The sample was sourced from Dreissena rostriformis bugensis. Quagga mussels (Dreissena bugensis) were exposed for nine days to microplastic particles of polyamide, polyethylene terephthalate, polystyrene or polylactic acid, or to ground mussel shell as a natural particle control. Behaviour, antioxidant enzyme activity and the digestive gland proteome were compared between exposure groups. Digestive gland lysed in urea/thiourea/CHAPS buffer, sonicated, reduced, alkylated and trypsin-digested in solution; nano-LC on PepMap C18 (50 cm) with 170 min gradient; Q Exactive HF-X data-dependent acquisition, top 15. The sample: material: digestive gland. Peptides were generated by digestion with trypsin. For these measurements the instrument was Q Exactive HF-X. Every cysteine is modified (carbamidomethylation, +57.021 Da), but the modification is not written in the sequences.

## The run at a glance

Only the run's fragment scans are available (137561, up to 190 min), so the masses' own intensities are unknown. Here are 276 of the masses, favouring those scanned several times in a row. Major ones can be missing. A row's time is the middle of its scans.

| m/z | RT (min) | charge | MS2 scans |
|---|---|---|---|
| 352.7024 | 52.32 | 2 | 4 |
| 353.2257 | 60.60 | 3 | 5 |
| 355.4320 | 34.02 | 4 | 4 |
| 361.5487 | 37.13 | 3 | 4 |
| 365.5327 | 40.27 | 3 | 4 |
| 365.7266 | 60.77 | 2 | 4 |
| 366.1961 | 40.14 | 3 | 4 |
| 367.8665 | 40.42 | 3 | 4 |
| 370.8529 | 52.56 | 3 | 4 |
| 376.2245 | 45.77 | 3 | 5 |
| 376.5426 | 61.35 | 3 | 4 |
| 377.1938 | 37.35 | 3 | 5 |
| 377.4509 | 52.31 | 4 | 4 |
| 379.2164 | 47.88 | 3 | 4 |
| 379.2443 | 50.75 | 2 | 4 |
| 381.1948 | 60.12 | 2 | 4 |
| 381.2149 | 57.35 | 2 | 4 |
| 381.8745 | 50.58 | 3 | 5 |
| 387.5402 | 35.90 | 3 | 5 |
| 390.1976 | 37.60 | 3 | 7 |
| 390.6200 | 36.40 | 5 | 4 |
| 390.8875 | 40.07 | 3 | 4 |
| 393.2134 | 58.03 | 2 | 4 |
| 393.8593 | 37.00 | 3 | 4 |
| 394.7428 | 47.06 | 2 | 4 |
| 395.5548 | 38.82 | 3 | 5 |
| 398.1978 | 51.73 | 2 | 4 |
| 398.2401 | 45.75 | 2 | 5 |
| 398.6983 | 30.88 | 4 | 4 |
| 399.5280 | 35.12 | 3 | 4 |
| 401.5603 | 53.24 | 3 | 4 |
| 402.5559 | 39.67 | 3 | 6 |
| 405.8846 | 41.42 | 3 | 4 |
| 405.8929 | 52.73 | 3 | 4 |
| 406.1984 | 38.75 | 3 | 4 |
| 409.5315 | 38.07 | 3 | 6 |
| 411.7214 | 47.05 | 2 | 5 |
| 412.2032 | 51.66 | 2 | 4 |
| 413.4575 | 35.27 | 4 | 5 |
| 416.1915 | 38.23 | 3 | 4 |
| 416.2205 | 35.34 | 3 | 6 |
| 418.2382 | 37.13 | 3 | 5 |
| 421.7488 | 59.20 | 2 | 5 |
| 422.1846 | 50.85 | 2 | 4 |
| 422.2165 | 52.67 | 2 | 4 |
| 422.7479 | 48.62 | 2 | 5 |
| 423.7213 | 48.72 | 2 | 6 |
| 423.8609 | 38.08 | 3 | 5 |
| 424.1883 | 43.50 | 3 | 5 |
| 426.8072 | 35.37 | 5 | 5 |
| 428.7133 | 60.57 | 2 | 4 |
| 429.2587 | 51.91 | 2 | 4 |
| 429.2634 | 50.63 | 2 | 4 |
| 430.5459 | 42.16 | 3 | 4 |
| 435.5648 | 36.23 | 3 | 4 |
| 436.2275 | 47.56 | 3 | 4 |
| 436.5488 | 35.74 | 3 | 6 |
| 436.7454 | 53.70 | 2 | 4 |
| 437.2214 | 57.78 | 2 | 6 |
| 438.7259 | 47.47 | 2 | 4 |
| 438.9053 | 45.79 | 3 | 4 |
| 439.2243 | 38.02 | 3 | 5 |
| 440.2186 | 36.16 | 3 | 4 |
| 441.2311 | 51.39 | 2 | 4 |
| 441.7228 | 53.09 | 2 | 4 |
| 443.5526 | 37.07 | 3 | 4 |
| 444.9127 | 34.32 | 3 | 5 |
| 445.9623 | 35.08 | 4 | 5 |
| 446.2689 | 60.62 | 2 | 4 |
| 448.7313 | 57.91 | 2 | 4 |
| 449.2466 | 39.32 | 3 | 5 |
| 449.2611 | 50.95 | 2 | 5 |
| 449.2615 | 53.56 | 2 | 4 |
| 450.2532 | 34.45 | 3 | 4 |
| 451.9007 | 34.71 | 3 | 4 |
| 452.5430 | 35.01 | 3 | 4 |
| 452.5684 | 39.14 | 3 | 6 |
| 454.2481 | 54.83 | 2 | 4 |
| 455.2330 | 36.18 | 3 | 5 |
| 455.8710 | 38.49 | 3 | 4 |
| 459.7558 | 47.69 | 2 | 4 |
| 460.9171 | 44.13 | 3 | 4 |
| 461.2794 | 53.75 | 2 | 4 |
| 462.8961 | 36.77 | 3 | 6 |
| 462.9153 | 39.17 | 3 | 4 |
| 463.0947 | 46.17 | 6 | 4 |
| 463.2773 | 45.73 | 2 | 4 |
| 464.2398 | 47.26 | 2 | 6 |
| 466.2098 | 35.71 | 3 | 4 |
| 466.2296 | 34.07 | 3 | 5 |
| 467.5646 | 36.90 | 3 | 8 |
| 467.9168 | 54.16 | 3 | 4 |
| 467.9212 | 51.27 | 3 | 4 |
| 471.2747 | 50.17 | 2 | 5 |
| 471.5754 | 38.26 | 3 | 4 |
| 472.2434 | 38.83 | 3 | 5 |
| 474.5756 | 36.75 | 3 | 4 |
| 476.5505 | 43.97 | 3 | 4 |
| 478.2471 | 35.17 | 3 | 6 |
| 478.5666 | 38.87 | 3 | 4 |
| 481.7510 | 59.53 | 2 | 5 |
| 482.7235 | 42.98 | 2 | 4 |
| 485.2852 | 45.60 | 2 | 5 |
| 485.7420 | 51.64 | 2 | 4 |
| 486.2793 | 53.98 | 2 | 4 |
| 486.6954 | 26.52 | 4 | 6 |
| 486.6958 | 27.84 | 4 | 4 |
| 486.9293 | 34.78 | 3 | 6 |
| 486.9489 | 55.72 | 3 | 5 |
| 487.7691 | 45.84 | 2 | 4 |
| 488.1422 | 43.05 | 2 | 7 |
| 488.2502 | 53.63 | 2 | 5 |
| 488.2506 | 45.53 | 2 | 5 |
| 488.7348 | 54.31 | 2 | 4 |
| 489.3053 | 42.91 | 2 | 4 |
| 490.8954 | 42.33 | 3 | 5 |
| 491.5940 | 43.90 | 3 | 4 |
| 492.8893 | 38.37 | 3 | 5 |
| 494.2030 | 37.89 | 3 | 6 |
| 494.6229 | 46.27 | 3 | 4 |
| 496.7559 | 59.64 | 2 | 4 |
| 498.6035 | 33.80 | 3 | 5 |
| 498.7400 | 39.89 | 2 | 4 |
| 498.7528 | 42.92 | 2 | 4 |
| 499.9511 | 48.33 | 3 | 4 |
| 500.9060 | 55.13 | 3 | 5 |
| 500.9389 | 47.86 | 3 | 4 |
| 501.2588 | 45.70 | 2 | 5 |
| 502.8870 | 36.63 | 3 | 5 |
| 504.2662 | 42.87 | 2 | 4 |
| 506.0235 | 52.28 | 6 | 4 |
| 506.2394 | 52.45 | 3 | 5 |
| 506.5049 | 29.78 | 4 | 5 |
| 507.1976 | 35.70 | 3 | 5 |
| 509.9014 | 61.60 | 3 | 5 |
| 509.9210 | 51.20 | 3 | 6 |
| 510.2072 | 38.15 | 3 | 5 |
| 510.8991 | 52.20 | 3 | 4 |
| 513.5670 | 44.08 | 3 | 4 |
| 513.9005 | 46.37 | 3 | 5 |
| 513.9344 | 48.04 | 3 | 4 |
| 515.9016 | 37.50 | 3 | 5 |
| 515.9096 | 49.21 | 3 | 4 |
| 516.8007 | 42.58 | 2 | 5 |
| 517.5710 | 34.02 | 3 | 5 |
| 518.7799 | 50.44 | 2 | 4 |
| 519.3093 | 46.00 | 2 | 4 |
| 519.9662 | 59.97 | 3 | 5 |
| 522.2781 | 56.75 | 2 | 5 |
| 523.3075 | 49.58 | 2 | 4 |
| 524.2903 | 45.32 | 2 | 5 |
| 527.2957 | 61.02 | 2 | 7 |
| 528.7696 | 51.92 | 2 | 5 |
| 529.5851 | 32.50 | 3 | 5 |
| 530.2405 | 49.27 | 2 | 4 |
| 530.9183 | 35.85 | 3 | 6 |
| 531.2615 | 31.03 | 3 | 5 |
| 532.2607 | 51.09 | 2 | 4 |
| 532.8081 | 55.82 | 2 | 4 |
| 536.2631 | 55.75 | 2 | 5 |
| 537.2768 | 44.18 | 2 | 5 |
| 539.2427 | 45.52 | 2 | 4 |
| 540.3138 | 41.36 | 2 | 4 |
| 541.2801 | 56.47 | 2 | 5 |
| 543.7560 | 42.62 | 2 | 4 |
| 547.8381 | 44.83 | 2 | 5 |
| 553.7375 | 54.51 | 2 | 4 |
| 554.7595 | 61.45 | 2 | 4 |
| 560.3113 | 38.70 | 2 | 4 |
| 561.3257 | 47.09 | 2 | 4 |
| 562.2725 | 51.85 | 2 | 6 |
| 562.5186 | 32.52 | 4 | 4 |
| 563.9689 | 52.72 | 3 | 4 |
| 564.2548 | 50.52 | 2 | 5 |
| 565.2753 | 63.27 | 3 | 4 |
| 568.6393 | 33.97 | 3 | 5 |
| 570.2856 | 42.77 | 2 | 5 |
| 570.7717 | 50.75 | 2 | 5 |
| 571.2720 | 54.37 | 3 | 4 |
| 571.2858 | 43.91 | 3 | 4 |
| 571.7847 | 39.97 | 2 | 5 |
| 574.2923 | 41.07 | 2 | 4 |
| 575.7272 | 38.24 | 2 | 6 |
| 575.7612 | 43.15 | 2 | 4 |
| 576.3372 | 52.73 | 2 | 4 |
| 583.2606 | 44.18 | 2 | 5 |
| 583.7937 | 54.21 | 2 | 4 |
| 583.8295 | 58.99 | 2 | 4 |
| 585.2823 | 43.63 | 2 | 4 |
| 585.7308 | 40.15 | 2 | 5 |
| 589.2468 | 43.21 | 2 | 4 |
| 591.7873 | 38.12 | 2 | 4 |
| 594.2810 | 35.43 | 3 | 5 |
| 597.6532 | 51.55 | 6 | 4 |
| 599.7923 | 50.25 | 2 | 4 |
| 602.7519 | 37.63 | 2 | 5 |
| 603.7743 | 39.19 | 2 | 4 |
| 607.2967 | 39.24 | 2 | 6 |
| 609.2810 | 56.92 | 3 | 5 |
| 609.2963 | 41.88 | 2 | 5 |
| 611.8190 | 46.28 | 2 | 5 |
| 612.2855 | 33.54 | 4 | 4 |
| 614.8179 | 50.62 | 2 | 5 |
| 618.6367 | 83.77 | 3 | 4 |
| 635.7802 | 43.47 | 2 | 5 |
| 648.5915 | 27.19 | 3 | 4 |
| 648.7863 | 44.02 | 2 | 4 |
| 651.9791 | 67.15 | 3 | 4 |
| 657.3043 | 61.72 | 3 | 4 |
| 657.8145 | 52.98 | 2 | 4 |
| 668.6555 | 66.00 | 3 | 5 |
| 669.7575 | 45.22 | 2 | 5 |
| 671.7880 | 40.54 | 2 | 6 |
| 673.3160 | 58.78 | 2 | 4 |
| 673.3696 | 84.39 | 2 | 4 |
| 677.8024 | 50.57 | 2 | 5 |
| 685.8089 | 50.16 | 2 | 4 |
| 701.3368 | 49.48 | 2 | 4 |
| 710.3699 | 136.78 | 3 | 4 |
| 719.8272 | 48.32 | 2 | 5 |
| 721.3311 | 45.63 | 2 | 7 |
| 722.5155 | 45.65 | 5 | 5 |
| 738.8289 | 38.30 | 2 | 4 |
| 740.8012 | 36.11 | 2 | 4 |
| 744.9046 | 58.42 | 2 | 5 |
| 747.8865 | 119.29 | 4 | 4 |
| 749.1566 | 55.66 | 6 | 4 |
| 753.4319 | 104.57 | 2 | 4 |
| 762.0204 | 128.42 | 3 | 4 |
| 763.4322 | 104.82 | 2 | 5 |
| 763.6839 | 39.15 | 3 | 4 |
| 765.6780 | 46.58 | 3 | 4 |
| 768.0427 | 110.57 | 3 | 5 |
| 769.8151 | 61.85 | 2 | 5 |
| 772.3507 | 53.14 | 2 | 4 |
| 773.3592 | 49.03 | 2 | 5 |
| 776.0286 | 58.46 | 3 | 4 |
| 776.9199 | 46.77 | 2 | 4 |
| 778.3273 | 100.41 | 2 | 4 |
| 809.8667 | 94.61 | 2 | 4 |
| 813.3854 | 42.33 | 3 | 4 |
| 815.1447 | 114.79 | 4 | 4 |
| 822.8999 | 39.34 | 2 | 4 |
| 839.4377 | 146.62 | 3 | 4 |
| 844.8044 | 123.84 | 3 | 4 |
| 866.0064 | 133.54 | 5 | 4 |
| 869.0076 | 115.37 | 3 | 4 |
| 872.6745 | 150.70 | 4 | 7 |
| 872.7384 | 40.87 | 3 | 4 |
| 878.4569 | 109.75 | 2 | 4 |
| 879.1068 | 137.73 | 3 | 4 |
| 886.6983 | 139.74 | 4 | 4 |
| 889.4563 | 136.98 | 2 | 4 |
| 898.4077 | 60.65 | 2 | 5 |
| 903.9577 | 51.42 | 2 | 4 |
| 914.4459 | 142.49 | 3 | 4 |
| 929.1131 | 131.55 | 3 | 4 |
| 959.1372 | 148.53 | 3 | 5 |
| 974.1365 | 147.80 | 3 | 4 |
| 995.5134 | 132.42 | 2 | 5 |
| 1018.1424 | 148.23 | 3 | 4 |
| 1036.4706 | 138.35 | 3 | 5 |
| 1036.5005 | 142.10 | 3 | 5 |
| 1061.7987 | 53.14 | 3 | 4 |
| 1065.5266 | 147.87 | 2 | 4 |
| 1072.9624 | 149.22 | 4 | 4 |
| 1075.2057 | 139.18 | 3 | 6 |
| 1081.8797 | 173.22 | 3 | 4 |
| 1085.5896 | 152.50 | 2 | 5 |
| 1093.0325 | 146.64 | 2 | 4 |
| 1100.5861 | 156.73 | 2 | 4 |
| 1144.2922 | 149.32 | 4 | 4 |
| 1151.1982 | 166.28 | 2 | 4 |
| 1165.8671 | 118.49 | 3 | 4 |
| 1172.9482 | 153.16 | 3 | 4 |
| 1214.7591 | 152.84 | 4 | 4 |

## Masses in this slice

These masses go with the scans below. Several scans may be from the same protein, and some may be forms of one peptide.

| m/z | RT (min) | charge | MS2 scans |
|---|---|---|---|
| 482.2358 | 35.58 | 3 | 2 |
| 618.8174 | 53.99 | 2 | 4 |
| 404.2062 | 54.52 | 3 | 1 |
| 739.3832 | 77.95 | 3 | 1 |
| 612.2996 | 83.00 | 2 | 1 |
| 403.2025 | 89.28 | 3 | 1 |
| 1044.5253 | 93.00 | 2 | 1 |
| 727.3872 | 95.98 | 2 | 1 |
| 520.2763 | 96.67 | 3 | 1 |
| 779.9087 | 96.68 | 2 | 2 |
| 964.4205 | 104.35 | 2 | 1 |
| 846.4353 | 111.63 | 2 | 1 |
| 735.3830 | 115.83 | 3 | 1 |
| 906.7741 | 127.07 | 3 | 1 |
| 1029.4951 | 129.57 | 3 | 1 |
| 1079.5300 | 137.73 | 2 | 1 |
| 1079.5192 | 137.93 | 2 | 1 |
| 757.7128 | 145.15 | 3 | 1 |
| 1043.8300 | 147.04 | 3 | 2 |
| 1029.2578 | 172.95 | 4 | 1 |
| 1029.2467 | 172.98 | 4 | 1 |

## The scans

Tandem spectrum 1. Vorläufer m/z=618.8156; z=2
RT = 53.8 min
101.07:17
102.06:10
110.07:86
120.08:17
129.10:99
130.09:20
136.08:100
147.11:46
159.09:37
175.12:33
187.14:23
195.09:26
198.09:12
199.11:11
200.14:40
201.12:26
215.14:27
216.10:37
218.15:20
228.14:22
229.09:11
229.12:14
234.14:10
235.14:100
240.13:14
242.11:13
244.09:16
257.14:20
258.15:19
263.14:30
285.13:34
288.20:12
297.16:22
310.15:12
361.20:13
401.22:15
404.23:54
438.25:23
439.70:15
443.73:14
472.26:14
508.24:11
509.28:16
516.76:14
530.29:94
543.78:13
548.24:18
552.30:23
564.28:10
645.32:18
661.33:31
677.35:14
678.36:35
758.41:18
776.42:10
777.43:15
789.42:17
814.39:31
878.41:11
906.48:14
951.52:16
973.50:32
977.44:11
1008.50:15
Best hit: YVSQLDPAQSK at M+1, very strong
Explained peaks:
147.11	y1
234.14	y2
530.29	y5
645.32	y6
758.41	y7
973.50	y9
263.14	b2
129.10	y1-H2O
130.09	y1-NH3
257.14	y5-NH3²⁺
235.14	a2
297.16	int. PAQ
101.07	Imm-Q
136.08	Imm-Y

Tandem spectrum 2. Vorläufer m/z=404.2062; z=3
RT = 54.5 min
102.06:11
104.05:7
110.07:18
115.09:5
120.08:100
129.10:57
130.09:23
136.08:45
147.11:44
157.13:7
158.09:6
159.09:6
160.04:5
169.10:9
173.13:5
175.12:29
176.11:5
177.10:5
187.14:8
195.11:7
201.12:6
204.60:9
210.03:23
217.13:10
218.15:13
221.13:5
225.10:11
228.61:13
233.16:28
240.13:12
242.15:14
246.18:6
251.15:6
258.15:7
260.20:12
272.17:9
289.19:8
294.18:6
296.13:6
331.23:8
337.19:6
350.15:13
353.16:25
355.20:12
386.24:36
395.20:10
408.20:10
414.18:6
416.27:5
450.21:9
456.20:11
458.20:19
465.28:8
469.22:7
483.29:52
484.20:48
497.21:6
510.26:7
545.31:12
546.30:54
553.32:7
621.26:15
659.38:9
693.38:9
Best hit: SHAGMPFPPAAK, very strong
Explained peaks:
147.11	y1
218.15	y2
289.19	y3
386.24	y4
483.29	y5
242.15	y5²⁺
225.10	b2
296.13	b3
353.16	b4
484.20	b5
129.10	y1-H2O
130.09	y1-NH3
201.12	y2-NH3
456.20	a5
169.10	int. PA
195.11	int. PP
240.13	int. PAA
337.19	int. PPAA
104.05	Imm-M
110.07	Imm-H
120.08	Imm-F

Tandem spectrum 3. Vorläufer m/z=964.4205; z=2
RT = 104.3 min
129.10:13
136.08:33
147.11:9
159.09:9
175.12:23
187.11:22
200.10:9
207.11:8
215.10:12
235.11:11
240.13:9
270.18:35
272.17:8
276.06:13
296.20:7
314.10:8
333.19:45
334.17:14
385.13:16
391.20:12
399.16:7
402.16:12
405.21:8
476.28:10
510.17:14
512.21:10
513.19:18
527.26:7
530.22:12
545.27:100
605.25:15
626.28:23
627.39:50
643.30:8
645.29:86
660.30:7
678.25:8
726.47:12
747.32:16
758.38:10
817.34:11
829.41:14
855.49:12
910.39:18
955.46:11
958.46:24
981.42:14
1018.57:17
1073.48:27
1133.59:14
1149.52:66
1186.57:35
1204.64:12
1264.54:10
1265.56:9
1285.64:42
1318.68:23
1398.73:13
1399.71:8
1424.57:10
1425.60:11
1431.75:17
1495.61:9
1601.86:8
Best hit: VGIYACDPAAYSDPDWK, strong
Explained peaks:
147.11	y1
333.19	y2
545.27	y4
660.30	y5
747.32	y6
910.39	y7
981.42	y8
1149.52	y10
1264.54	y11
1424.57	y12
1495.61	y13
270.18	b3
527.26	y4-H2O
129.10	a2
240.13	int. PAA
334.17	int. GIY
399.16	int. PDW
405.21	int. GIYA
510.17	int. YACD
605.25	int. PAAYSD
136.08	Imm-Y
159.09	Imm-W
Looks chimeric with: QSDAQIVIDEALPGSNDR, charge 2, m/z 964.47; its peaks: y1 175.12, b4 402.16, b5 530.22, b6 643.30, y6 645.29, y7 758.38, y8 829.41, y9 958.46, y10 1073.48, y11 1186.57, y12 1285.64

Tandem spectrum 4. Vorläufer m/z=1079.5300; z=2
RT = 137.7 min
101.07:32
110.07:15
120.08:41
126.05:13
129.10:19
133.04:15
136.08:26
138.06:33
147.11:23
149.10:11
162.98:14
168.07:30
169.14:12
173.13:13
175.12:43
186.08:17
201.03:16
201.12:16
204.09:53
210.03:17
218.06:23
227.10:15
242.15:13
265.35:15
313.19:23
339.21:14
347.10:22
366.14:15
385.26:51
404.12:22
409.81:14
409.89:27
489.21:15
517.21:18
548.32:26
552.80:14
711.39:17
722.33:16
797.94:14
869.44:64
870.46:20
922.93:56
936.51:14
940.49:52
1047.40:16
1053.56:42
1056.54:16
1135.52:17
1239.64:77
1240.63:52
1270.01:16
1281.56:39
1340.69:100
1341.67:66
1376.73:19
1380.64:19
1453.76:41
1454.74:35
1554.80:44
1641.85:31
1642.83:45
Best hit: GCEGLSTLTGELAGTYYPLR, very strong
Explained peaks:
175.12	y1
385.26	y3
548.32	y4
711.39	y5
869.44	y7
940.49	y8
1053.56	y9
1239.64	y11
1340.69	y12
1453.76	y13
1554.80	y14
1641.85	y15
218.06	b2
347.10	b3
404.12	b4
517.21	b5
489.21	a5
173.13	int. LS-CO
201.12	int. LS
242.15	int. LAG
133.04	Imm-C(cam)
136.08	Imm-Y

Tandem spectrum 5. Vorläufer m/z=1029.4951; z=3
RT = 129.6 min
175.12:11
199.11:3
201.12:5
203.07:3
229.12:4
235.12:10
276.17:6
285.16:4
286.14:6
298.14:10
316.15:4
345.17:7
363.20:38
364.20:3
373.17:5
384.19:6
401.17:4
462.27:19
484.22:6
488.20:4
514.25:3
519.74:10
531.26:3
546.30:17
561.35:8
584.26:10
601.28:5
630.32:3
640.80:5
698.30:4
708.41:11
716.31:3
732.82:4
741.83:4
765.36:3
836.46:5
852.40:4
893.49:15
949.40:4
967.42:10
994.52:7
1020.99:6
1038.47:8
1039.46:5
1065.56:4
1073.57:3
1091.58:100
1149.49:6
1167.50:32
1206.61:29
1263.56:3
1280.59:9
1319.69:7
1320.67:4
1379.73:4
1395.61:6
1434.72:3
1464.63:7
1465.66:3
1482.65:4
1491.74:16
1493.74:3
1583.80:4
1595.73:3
Best hit: HPQPSFGTDAEIDSLGDLDPTGQFVVSTR, very strong
Explained peaks:
175.12	y1
276.17	y2
363.20	y3
462.27	y4
708.41	y6
836.46	y7
893.49	y8
994.52	y9
1091.58	y10
546.30	y10²⁺
1206.61	y11
1319.69	y12
1434.72	y13
1491.74	y14
235.12	b2
852.40	b8
967.42	b9
484.22	b9²⁺
1038.47	b10
519.74	b10²⁺
1167.50	b11
584.26	b11²⁺
1280.59	b12
640.80	b12²⁺
1395.61	b13
1482.65	b14
741.83	b14²⁺
1595.73	b15
1263.56	b24²⁺
1073.57	y10-H2O
345.17	b3-H2O
1149.49	b11-H2O
1464.63	b14-H2O
732.82	b14-H2O²⁺
199.11	int. PT
201.12	int. SL
203.07	int. DS
229.12	int. ID
286.14	int. LGD
298.14	int. IDS-H2O
316.15	int. IDS
373.17	int. DSLG
384.19	int. PTGQ
401.17	int. GDLD
531.26	int. PTGQF
630.32	int. PTGQFV

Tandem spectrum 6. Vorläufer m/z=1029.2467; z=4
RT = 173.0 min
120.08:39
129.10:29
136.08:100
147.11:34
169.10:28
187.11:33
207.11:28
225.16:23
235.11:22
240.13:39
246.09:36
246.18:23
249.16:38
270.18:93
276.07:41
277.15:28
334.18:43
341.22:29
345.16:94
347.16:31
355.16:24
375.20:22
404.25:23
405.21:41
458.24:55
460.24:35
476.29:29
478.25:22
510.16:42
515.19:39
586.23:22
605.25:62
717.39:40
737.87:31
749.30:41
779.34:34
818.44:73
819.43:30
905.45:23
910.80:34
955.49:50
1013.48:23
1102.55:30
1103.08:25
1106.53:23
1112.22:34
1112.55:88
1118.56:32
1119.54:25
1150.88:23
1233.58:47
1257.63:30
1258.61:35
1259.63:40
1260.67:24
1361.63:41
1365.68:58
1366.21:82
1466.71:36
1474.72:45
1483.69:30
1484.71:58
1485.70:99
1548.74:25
Best hit: VGIYACDPAAYSDPDWKELFNLIIQDYHTGNAAGTVK at M+1, strong
Explained peaks:
147.11	y1
246.18	y2
404.25	y4
717.39	y8
818.44	y9
955.49	y10
478.25	y10²⁺
1118.56	y11
1233.58	y12
1361.63	y13
1474.72	y14
737.87	y14²⁺
1102.55	y20²⁺
1365.68	y24²⁺
910.80	y24³⁺
1466.71	y26²⁺
1112.22	y30³⁺
270.18	b3
779.34	b7
129.10	a2
240.13	int. PAA
334.18	int. GIY
341.22	int. NLI
355.16	int. DPAA
375.20	int. LFN
405.21	int. GIYA
510.16	int. YACD
605.25	int. PAAYSD
120.08	Imm-F
136.08	Imm-Y

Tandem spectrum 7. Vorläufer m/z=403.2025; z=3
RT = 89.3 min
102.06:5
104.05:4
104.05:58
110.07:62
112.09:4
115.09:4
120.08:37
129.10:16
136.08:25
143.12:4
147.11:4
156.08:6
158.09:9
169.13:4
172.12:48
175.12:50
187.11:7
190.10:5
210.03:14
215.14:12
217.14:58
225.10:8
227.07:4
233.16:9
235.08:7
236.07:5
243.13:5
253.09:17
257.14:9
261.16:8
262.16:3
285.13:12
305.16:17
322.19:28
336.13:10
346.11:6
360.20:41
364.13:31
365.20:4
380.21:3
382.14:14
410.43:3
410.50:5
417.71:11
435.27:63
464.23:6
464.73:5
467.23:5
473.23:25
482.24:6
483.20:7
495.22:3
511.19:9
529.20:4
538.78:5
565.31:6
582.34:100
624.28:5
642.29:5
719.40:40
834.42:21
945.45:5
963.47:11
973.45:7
Best hit: MIEDHFLFR, very strong
Explained peaks:
175.12	y1
322.19	y2
435.27	y3
582.34	y4
719.40	y5
360.20	y5²⁺
834.42	y6
417.71	y6²⁺
963.47	y7
482.24	y7²⁺
538.78	y8²⁺
158.09	y1-NH3
305.16	y2-NH3
565.31	y4-NH3
945.45	y7-H2O
473.23	y7-H2O²⁺
217.14	a2
215.14	int. IE-CO
225.10	int. DH-CO
233.16	int. FL-CO
243.13	int. IE
253.09	int. DH
257.14	int. HF-CO
261.16	int. FL
285.13	int. HF
495.22	int. IEDH
529.20	int. EDHF
102.06	Imm-E
104.05	Imm-M
110.07	Imm-H
112.09	Imm-R-NH3
120.08	Imm-F

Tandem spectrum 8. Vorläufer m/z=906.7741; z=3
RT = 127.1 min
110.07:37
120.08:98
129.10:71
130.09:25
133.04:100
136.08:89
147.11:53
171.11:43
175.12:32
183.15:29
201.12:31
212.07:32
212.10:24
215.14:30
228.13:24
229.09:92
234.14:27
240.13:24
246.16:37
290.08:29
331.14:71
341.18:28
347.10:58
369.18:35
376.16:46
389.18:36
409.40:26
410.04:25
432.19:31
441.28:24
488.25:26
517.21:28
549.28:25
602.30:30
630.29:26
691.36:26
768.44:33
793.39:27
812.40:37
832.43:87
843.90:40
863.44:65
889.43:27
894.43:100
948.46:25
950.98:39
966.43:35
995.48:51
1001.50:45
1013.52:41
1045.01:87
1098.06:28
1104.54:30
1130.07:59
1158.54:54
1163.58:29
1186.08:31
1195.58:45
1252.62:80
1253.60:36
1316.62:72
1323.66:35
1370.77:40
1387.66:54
Best hit: LGCEGLSTLTGELAGTYYPLRGM(+15.99)DK, very strong
Explained peaks:
147.11	y1
832.43	y7
995.48	y8
1158.54	y9
1316.62	y11
1387.66	y12
843.90	y15²⁺
894.43	y16²⁺
950.98	y17²⁺
1001.50	y18²⁺
1045.01	y19²⁺
1130.07	y21²⁺
171.11	b2
331.14	b3
517.21	b5
630.29	b6
129.10	y1-H2O
130.09	y1-NH3
768.44	y7-CH4SO
1323.66	y12-CH4SO
1098.06	y21-CH4SO²⁺
1186.08	y22-NH3²⁺
602.30	a6
347.10	int. GCE
133.04	Imm-C(cam)
136.08	Imm-Y

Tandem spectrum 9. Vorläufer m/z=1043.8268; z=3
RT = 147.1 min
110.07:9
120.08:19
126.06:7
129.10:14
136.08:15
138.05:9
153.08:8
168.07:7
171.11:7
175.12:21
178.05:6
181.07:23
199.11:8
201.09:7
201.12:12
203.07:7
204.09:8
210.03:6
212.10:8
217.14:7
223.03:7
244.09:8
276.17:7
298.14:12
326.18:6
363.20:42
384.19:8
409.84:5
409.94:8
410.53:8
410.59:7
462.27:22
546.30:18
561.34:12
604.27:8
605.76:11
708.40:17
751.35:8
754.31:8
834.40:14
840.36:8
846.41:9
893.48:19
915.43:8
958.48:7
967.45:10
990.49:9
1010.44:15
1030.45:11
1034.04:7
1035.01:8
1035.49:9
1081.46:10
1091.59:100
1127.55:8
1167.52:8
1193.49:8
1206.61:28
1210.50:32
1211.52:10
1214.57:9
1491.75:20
Against scan 5, this peptide measures about 43.00 Da heavier. The peaks in common include that scan's y3, y4, y6, y8, y10, y10²⁺, y11 and y14. Moved by the same mass, divided by the ion's charge: that scan's b9 to 1010.44, b10 to 1081.46, b11 to 1210.50, b11²⁺ to 605.76.
Best hit: (+43.01)-HPQPSFGTDAEIDSLGDLDPTGQFVVSTR, weak
Explained peaks:
175.12	y1
276.17	y2
363.20	y3
462.27	y4
561.34	y5
708.40	y6
893.48	y8
1091.59	y10
546.30	y10²⁺
1206.61	y11
1491.75	y14
181.07	b1
1010.44	b9
1081.46	b10
1210.50	b11
605.76	b11²⁺
1211.52	b23²⁺
1193.49	b11-NH3
153.08	a1
171.11	int. LG
199.11	int. PT
201.09	int. AE
201.12	int. SL
203.07	int. DS
384.19	int. PTGQ
110.07	Imm-H
120.08	Imm-F

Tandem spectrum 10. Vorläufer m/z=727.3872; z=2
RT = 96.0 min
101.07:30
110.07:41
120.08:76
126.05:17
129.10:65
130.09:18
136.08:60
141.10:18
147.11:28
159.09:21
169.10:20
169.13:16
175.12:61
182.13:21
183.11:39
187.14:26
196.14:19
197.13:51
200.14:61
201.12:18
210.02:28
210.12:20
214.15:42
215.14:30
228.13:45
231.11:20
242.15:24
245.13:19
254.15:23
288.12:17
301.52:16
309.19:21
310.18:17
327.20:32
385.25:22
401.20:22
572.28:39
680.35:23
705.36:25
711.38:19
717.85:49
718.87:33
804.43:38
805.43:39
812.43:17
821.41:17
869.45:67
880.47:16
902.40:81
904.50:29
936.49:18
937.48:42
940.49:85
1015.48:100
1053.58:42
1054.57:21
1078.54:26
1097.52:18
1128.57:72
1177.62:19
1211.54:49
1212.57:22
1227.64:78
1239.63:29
Against scan 4, this peptide measures about 704.29 Da lighter. Shared peaks include scan 4's y1, y3, y5, y7, y8, y9 and y11.
Best hit: LTGELAGTYYPLR, very strong
Explained peaks:
175.12	y1
385.25	y3
711.38	y5
812.43	y6
869.45	y7
940.49	y8
1053.58	y9
1239.63	y11
215.14	b2
401.20	b4
197.13	b2-H2O
254.15	b3-H2O
187.14	a2
718.87	precursor-NH3²⁺
242.15	int. LAG
288.12	int. TGE
136.08	Imm-Y

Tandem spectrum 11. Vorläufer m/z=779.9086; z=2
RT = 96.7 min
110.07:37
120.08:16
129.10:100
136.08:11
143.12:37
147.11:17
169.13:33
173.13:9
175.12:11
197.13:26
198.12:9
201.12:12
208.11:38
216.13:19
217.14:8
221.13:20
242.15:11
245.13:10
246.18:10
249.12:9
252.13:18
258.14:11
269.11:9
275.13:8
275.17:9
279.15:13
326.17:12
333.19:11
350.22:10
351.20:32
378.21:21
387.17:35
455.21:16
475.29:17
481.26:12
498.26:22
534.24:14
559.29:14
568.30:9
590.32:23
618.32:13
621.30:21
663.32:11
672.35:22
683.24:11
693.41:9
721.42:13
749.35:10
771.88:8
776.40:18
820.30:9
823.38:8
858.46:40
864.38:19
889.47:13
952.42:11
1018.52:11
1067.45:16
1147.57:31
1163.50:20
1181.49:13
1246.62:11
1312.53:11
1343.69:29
Best hit: SKPVEELWDSLQK, very strong
Explained peaks:
147.11	y1
275.17	y2
475.29	y4
590.32	y5
776.40	y6
889.47	y7
1018.52	y8
1147.57	y9
1246.62	y10
1343.69	y11
672.35	y11²⁺
216.13	b2
129.10	y1-H2O
258.14	y2-NH3
198.12	b2-H2O
326.17	int. PVE
455.21	int. PVEE
568.30	int. PVEEL

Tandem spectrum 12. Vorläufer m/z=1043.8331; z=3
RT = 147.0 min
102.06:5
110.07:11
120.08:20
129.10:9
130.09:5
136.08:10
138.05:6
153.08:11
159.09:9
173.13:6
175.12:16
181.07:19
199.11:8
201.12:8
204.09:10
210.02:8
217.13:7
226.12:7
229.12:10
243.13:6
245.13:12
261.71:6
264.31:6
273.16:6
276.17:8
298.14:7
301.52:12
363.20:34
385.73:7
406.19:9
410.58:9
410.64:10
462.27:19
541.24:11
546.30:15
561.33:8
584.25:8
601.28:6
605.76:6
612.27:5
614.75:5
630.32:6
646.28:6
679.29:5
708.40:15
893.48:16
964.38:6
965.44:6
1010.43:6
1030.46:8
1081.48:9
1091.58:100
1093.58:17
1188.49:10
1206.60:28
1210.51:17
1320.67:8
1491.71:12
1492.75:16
Compared with scan 5, the neutral mass is about 43.01 Da heavier. The peaks in common include that scan's y2, y3, y4, y6, y8, y10, y10²⁺ and y11. Shifted by that mass, divided by the ion's charge: scan 5's b9 to 1010.43, b10 to 1081.48, b10²⁺ to 541.24, b11 to 1210.51, b11²⁺ to 605.76.
Best hit: (+43.01)-HPQPSFGTDAEIDSLGDLDPTGQFVVSTR, strong
Explained peaks:
175.12	y1
276.17	y2
363.20	y3
462.27	y4
561.33	y5
708.40	y6
893.48	y8
1091.58	y10
546.30	y10²⁺
1206.60	y11
181.07	b1
406.19	b3
1010.43	b9
1081.48	b10
541.24	b10²⁺
1210.51	b11
605.76	b11²⁺
153.08	a1
173.13	int. SL-CO
199.11	int. PT
201.12	int. SL
226.12	int. PQ
229.12	int. ID
243.13	int. EI
630.32	int. PTGQFV
102.06	Imm-E
110.07	Imm-H
120.08	Imm-F

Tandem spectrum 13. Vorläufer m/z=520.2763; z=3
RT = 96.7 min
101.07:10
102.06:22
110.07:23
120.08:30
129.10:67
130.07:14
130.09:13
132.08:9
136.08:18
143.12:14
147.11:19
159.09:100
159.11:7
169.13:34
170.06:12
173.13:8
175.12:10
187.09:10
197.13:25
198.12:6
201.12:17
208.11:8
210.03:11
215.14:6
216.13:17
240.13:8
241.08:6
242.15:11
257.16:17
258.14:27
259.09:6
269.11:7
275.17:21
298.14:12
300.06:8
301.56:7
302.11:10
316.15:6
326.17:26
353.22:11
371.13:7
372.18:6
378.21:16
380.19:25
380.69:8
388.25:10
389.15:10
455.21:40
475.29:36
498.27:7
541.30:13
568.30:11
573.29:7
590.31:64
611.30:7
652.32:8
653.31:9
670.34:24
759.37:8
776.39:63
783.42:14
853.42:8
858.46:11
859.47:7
Same neutral mass as scan 11, at another charge and at about the same time. Recurring here: that scan's b2, y1, y2, y4, y5 and y6.
Best hit: SKPVEELWDSLQK, very strong
Explained peaks:
147.11	y1
275.17	y2
388.25	y3
475.29	y4
590.31	y5
776.39	y6
216.13	b2
541.30	b5
670.34	b6
783.42	b7
129.10	y1-H2O
130.09	y1-NH3
257.16	y2-H2O
258.14	y2-NH3
573.29	y5-NH3
759.37	y6-NH3
380.19	y6-NH3²⁺
198.12	b2-H2O
652.32	b6-H2O
653.31	b6-NH3
169.13	int. PV-CO
173.13	int. SL-CO
197.13	int. PV
201.12	int. SL
241.08	int. EE-H2O
242.15	int. LQ
259.09	int. EE
298.14	int. DSL-H2O
302.11	int. WD
316.15	int. DSL
326.17	int. PVE
371.13	int. WDS-H2O
372.18	int. EEL
389.15	int. WDS
455.21	int. PVEE
568.30	int. PVEEL
101.07	Imm-Q
102.06	Imm-E
159.09	Imm-W

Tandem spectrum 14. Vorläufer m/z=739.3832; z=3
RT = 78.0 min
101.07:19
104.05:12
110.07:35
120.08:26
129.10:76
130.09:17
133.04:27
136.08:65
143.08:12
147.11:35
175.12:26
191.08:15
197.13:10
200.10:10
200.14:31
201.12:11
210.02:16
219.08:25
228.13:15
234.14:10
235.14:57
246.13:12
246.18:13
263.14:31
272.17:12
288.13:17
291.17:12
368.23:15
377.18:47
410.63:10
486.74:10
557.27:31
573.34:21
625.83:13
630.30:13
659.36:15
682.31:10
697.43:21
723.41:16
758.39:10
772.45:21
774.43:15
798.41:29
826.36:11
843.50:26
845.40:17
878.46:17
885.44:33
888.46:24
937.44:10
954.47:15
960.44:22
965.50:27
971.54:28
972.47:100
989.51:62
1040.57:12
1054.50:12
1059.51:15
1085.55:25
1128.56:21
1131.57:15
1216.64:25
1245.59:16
Best hit: KTTLGGTLAQCISSGALHEGSK, very strong
Explained peaks:
147.11	y1
234.14	y2
291.17	y3
557.27	y5
798.41	y8
885.44	y9
972.47	y10
486.74	y10²⁺
1085.55	y11
1245.59	y12
659.36	b7
772.45	b8
843.50	b9
971.54	b10
1131.57	b11
129.10	y1-H2O
130.09	y1-NH3
954.47	y10-H2O
228.13	int. LGG
101.07	Imm-Q
110.07	Imm-H
133.04	Imm-C(cam)

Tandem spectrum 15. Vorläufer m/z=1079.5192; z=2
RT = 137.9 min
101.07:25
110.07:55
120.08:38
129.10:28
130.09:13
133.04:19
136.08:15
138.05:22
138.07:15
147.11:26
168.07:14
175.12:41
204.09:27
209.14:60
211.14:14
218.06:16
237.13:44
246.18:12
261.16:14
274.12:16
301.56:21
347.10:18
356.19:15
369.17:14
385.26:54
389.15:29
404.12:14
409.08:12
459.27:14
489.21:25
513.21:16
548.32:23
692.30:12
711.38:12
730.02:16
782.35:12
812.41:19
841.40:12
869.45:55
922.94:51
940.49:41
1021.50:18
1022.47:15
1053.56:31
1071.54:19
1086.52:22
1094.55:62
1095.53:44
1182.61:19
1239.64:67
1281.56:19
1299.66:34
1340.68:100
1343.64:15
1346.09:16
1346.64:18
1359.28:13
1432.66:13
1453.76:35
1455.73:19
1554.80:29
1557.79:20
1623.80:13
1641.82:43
The same precursor as scan 4 and at about the same time. The peaks in common include that scan's y7, y8, y9, y11, y12, y13, y14 and y15.
Best hit: GCEGLSTLTGELAGTYYPLR, strong
Explained peaks:
175.12	y1
385.26	y3
548.32	y4
711.38	y5
869.45	y7
940.49	y8
1053.56	y9
1182.61	y10
1239.64	y11
1340.68	y12
1453.76	y13
1554.80	y14
1641.82	y15
218.06	b2
347.10	b3
404.12	b4
1346.64	b14
812.41	y15-H2O²⁺
133.04	Imm-C(cam)
136.08	Imm-Y

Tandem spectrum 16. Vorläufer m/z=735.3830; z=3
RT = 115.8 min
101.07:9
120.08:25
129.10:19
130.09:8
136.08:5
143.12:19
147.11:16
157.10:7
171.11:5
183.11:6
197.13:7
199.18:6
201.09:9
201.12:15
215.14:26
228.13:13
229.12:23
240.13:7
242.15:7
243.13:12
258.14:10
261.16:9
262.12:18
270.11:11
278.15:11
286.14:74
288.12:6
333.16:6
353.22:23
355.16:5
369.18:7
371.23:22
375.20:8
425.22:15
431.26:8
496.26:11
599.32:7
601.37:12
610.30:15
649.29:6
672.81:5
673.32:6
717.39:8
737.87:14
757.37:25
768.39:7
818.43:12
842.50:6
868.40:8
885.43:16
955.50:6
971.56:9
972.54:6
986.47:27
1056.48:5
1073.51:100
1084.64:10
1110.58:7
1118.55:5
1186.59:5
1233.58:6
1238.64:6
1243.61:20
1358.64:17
Best hit: ELFNLIIQDYHTGNAAGTVK, strong
Explained peaks:
147.11	y1
717.39	y8
818.43	y9
955.50	y10
1118.55	y11
1233.58	y12
737.87	y14²⁺
243.13	b2
971.56	b8
129.10	y1-H2O
130.09	y1-NH3
672.81	y13-NH3²⁺
599.32	b5-H2O
215.14	a2
101.07	Imm-Q
120.08	Imm-F
136.08	Imm-Y
673.32	y13-NH3²⁺+i
Looks chimeric with: IDGISTQFNAFMK, charge 2, m/z 736.37; its peaks: b2 229.12, y2 278.15, b3 286.14, y3 425.22, y4 496.26, y5 610.30, y6 757.37, y7 885.43, y8 986.47, y9 1073.51, y10 1186.59, y11 1243.61, y12 1358.64

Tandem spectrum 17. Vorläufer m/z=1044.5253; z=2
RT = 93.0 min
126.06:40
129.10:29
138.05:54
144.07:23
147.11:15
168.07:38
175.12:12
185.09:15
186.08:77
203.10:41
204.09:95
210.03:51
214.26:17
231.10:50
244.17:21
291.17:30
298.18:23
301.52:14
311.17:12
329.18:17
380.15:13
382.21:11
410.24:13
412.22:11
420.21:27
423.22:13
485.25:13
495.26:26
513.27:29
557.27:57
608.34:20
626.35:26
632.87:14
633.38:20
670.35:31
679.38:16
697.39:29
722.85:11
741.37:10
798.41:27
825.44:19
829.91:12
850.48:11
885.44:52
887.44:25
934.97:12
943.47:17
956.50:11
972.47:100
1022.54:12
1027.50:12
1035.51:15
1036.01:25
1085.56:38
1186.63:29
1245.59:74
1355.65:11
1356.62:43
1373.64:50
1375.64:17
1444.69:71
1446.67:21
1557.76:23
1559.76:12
Compared with scan 14, the neutral mass is about 128.09 Da lighter. Shared peaks include that scan's y1, y3, y5, y8, y9, y10, y11 and y12.
Best hit: TTLGGTLAQCISSGALHEGSK, very strong
Explained peaks:
147.11	y1
291.17	y3
420.21	y4
557.27	y5
670.35	y6
741.37	y7
798.41	y8
885.44	y9
972.47	y10
1085.56	y11
1245.59	y12
1373.64	y13
1444.69	y14
722.85	y14²⁺
1557.76	y15
829.91	y16²⁺
943.47	y19²⁺
203.10	b2
129.10	y1-H2O
1355.65	y13-H2O
1356.62	y13-NH3
934.97	y19-NH3²⁺
185.09	b2-H2O
298.18	b3-H2O
412.22	b5-H2O
513.27	b6-H2O
626.35	b7-H2O
697.39	b8-H2O
825.44	b9-H2O
1035.51	precursor-H2O²⁺
1036.01	precursor-NH3²⁺
329.18	int. TLGG

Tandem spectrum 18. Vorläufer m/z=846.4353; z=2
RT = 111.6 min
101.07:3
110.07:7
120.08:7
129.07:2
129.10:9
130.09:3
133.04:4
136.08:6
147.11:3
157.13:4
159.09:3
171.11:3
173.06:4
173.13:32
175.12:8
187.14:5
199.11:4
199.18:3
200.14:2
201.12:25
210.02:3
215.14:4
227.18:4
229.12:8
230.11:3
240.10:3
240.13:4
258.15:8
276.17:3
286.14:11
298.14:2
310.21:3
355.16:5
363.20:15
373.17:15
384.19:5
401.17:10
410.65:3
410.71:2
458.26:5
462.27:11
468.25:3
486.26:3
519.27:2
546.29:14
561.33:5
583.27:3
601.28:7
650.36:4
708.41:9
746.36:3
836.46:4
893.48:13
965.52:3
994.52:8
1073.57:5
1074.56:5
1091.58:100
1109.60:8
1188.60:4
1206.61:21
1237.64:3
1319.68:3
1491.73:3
Compared with scan 5, this peptide measures about 1394.61 Da lighter. Shared peaks include scan 5's y6, y7, y8, y9, y10, y10²⁺, y11 and y14. Moved by the same mass: that scan's b15 to 201.12 (b2 here).
Best hit: SLGDLDPTGQFVVSTR, very strong
Explained peaks:
175.12	y1
276.17	y2
363.20	y3
462.27	y4
561.33	y5
708.41	y6
836.46	y7
893.48	y8
994.52	y9
1091.58	y10
546.29	y10²⁺
1206.61	y11
1491.73	y14
201.12	b2
258.15	b3
373.17	b4
486.26	b5
601.28	b6
1073.57	y10-H2O
1074.56	y10-NH3
1188.60	y11-H2O
240.13	b3-H2O
355.16	b4-H2O
468.25	b5-H2O
583.27	b6-H2O
173.13	a2
458.26	a5
171.11	int. LG
173.06	int. GD
199.11	int. PT
229.12	int. DL
286.14	int. LGD
384.19	int. PTGQ
401.17	int. GDLD
101.07	Imm-Q
120.08	Imm-F

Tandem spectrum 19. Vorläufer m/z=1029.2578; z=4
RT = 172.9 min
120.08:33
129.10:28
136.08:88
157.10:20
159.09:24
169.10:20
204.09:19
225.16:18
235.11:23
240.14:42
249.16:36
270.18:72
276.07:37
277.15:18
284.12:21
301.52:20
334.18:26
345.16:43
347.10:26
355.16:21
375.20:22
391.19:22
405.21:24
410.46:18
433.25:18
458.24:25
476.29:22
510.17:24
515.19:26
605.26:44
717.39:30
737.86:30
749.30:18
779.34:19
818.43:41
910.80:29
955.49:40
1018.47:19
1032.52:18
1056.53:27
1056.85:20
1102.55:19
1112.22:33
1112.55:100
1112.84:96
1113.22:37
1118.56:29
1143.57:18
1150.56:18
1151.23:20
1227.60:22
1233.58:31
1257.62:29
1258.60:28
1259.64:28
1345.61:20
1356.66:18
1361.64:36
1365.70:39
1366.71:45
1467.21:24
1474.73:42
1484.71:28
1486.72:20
Best hit: VGIYACDPAAYSDPDWKELFNLIIQDYHTGNAAGTVK at M+1, strong
Explained peaks:
717.39	y8
818.43	y9
955.49	y10
1118.56	y11
1233.58	y12
1361.64	y13
1474.73	y14
737.86	y14²⁺
1365.70	y24²⁺
910.80	y24³⁺
1032.52	y27³⁺
1112.22	y30³⁺
1150.56	y31³⁺
1227.60	y33³⁺
157.10	b2
270.18	b3
433.25	b4
779.34	b7
1018.47	b10
129.10	a2
169.10	int. PA
235.11	int. YA
240.14	int. PAA
249.16	int. IY-CO
276.07	int. CD
277.15	int. IY
284.12	int. DPA
334.18	int. GIY
347.10	int. ACD
375.20	int. LFN
510.17	int. YACD
605.26	int. PAAYSD
120.08	Imm-F
136.08	Imm-Y
159.09	Imm-W
1112.55	y30³⁺+i

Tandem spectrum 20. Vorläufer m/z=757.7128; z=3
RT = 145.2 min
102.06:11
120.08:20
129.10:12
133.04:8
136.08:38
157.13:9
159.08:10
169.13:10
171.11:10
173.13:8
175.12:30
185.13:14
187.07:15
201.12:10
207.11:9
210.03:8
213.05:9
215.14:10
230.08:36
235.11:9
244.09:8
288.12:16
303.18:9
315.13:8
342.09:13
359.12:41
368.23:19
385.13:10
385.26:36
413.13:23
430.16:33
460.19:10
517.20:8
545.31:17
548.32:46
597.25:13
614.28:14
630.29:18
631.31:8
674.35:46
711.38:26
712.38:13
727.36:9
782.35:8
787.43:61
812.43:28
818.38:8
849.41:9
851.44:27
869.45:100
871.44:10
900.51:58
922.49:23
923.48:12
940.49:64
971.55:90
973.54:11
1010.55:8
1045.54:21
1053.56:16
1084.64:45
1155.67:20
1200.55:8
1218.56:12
Compared with scan 4, the neutral mass is about 113.07 Da heavier. Shared peaks include that scan's y1, y3, y4, y5, y7, y8 and y9. Moved by the same mass: scan 4's b4 to 517.20 (b5 here), b5 to 630.29 (b6 here).
Best hit: LGCEGLSTLTGELAGTYYPLR, very strong
Explained peaks:
175.12	y1
385.26	y3
548.32	y4
711.38	y5
812.43	y6
869.45	y7
940.49	y8
1053.56	y9
171.11	b2
460.19	b4
517.20	b5
630.29	b6
818.38	b8
1218.56	b12
368.23	y3-NH3
851.44	y7-H2O
922.49	y8-H2O
1200.55	b12-H2O
288.12	int. TGE
102.06	Imm-E
133.04	Imm-C(cam)
136.08	Imm-Y

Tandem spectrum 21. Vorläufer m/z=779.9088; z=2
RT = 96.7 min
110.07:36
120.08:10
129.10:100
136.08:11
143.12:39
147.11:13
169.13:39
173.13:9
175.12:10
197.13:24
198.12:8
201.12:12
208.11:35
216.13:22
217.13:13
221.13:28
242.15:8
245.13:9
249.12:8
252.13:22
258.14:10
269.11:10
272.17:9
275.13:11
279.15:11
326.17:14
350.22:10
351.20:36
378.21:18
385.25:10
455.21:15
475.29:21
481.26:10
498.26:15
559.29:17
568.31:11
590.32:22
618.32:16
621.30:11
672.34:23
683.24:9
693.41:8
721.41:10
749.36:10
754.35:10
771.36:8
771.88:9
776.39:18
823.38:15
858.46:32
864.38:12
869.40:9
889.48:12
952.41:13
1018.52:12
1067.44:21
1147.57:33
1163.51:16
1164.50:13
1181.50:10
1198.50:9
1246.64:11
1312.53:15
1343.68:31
Same precursor as scan 11 and at about the same time. Recurring here: scan 11's y5, y6, y7, y8, y9, y10, y11 and y11²⁺.
Best hit: SKPVEELWDSLQK, very strong
Explained peaks:
147.11	y1
475.29	y4
590.32	y5
776.39	y6
889.48	y7
1018.52	y8
1147.57	y9
1246.64	y10
1343.68	y11
672.34	y11²⁺
216.13	b2
129.10	y1-H2O
258.14	y2-NH3
198.12	b2-H2O
326.17	int. PVE
455.21	int. PVEE

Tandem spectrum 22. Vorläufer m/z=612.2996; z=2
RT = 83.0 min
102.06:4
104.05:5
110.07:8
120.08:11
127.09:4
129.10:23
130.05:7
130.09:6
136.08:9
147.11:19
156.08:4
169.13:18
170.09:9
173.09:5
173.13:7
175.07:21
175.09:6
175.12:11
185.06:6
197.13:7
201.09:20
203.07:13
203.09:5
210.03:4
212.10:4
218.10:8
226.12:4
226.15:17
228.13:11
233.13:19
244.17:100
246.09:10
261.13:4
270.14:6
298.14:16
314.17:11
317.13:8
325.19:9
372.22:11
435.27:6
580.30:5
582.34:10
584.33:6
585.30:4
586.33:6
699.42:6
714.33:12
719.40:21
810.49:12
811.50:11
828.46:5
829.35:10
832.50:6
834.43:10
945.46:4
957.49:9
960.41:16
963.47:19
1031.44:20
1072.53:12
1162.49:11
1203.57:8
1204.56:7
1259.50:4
Against scan 7, this peptide measures about 16.00 Da heavier. Recurring here: that scan's y1, y3, y4, y5, y6 and y7.
Best hit: M(+15.99)IEDHFLFR, very strong
Explained peaks:
175.12	y1
435.27	y3
582.34	y4
719.40	y5
834.43	y6
963.47	y7
261.13	b2
945.46	y7-H2O
197.13	b2-CH4SO
233.13	a2
580.30	precursor-CH4SO²⁺
102.06	Imm-E
104.05	Imm-M
110.07	Imm-H
120.08	Imm-F
Looks chimeric with: DSLNMAMDEEIARDPK, charge 3, m/z 612.28; its peaks: y1 147.11, b2 203.07, y2 244.17, y5 586.33, y6 699.42, y7 828.46, y8 957.49, y9 1072.53, y10 1203.57

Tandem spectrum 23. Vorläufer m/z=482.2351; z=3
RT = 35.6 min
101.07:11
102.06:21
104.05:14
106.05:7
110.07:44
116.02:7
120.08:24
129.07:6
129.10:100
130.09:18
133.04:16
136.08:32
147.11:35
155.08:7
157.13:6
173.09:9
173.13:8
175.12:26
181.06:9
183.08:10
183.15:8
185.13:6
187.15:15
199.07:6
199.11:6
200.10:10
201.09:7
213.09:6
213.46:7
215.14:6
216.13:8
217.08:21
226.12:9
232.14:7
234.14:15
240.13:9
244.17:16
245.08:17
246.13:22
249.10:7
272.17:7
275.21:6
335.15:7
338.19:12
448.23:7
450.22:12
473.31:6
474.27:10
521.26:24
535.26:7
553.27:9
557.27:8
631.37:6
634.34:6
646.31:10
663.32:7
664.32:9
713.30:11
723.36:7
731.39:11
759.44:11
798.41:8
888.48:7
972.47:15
Relative to scan 17, the neutral mass is about 643.35 Da lighter. Shared peaks include that scan's y1, y5, y8 and y10.
Best hit: AQCISSGALHEGSK, strong
Explained peaks:
147.11	y1
234.14	y2
557.27	y5
798.41	y8
972.47	y10
200.10	b2
129.10	y1-H2O
130.09	y1-NH3
216.13	y2-H2O
183.08	b2-NH3
101.07	Imm-Q
102.06	Imm-E
110.07	Imm-H
133.04	Imm-C(cam)

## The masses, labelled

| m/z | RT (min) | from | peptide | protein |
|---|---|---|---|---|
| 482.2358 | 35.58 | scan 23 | AQCISSGALHEGSK | Arginine kinase (A0A9D4I1A3) |
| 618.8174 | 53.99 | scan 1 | YVSQLDPAQSK at M+1 | Arginine kinase (A0A9D4I1A3) |
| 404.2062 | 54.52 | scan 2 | SHAGMPFPPAAK | Arginine kinase (A0A9D4I1A3) |
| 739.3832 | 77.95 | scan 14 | KTTLGGTLAQCISSGALHEGSK | Arginine kinase (A0A9D4I1A3) |
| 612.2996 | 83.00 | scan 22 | M(+15.99)IEDHFLFR | Arginine kinase (A0A9D4I1A3) |
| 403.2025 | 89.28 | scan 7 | MIEDHFLFR | Arginine kinase (A0A9D4I1A3) |
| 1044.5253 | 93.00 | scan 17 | TTLGGTLAQCISSGALHEGSK | Arginine kinase (A0A9D4I1A3) |
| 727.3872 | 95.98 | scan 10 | LTGELAGTYYPLR | Arginine kinase (A0A9D4I1A3) |
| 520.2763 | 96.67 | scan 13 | SKPVEELWDSLQK | Arginine kinase (A0A9D4I1A3) |
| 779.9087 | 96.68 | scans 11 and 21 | SKPVEELWDSLQK | Arginine kinase (A0A9D4I1A3) |
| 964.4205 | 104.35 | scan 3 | VGIYACDPAAYSDPDWK | Arginine kinase (A0A9D4I1A3) |
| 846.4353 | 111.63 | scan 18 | SLGDLDPTGQFVVSTR | Arginine kinase (A0A9D4I1A3) |
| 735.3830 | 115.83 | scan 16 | ELFNLIIQDYHTGNAAGTVK | Arginine kinase (A0A9D4I1A3) |
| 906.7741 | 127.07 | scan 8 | LGCEGLSTLTGELAGTYYPLRGM(+15.99)DK | Arginine kinase (A0A9D4I1A3) |
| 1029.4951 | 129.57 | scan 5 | HPQPSFGTDAEIDSLGDLDPTGQFVVSTR | Arginine kinase (A0A9D4I1A3) |
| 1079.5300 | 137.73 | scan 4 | GCEGLSTLTGELAGTYYPLR | Arginine kinase (A0A9D4I1A3) |
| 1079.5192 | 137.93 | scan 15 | GCEGLSTLTGELAGTYYPLR | Arginine kinase (A0A9D4I1A3) |
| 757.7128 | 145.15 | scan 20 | LGCEGLSTLTGELAGTYYPLR | Arginine kinase (A0A9D4I1A3) |
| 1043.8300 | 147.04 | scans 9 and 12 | (+43.01)-HPQPSFGTDAEIDSLGDLDPTGQFVVSTR | Arginine kinase (A0A9D4I1A3) |
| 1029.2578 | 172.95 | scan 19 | VGIYACDPAAYSDPDWKELFNLIIQDYHTGNAAGTVK at M+1 | Arginine kinase (A0A9D4I1A3) |
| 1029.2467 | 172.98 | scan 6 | VGIYACDPAAYSDPDWKELFNLIIQDYHTGNAAGTVK at M+1 | Arginine kinase (A0A9D4I1A3) |

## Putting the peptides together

- Scans 1, 2, 3, 4, 5, 6, 7, 8, 10, 11, 12, 13, 14, 15, 16, 17, 18, 19, 20, 21, 22 and 23: 16 peptides of Arginine kinase (DPMN_045310, A0A9D4I1A3, Dreissena polymorpha). These scans cover residues 25-35, 55-67, 90-177, 183-194, 204-228 and 234-242 of its 765 residues. Scan 9 may belong here too.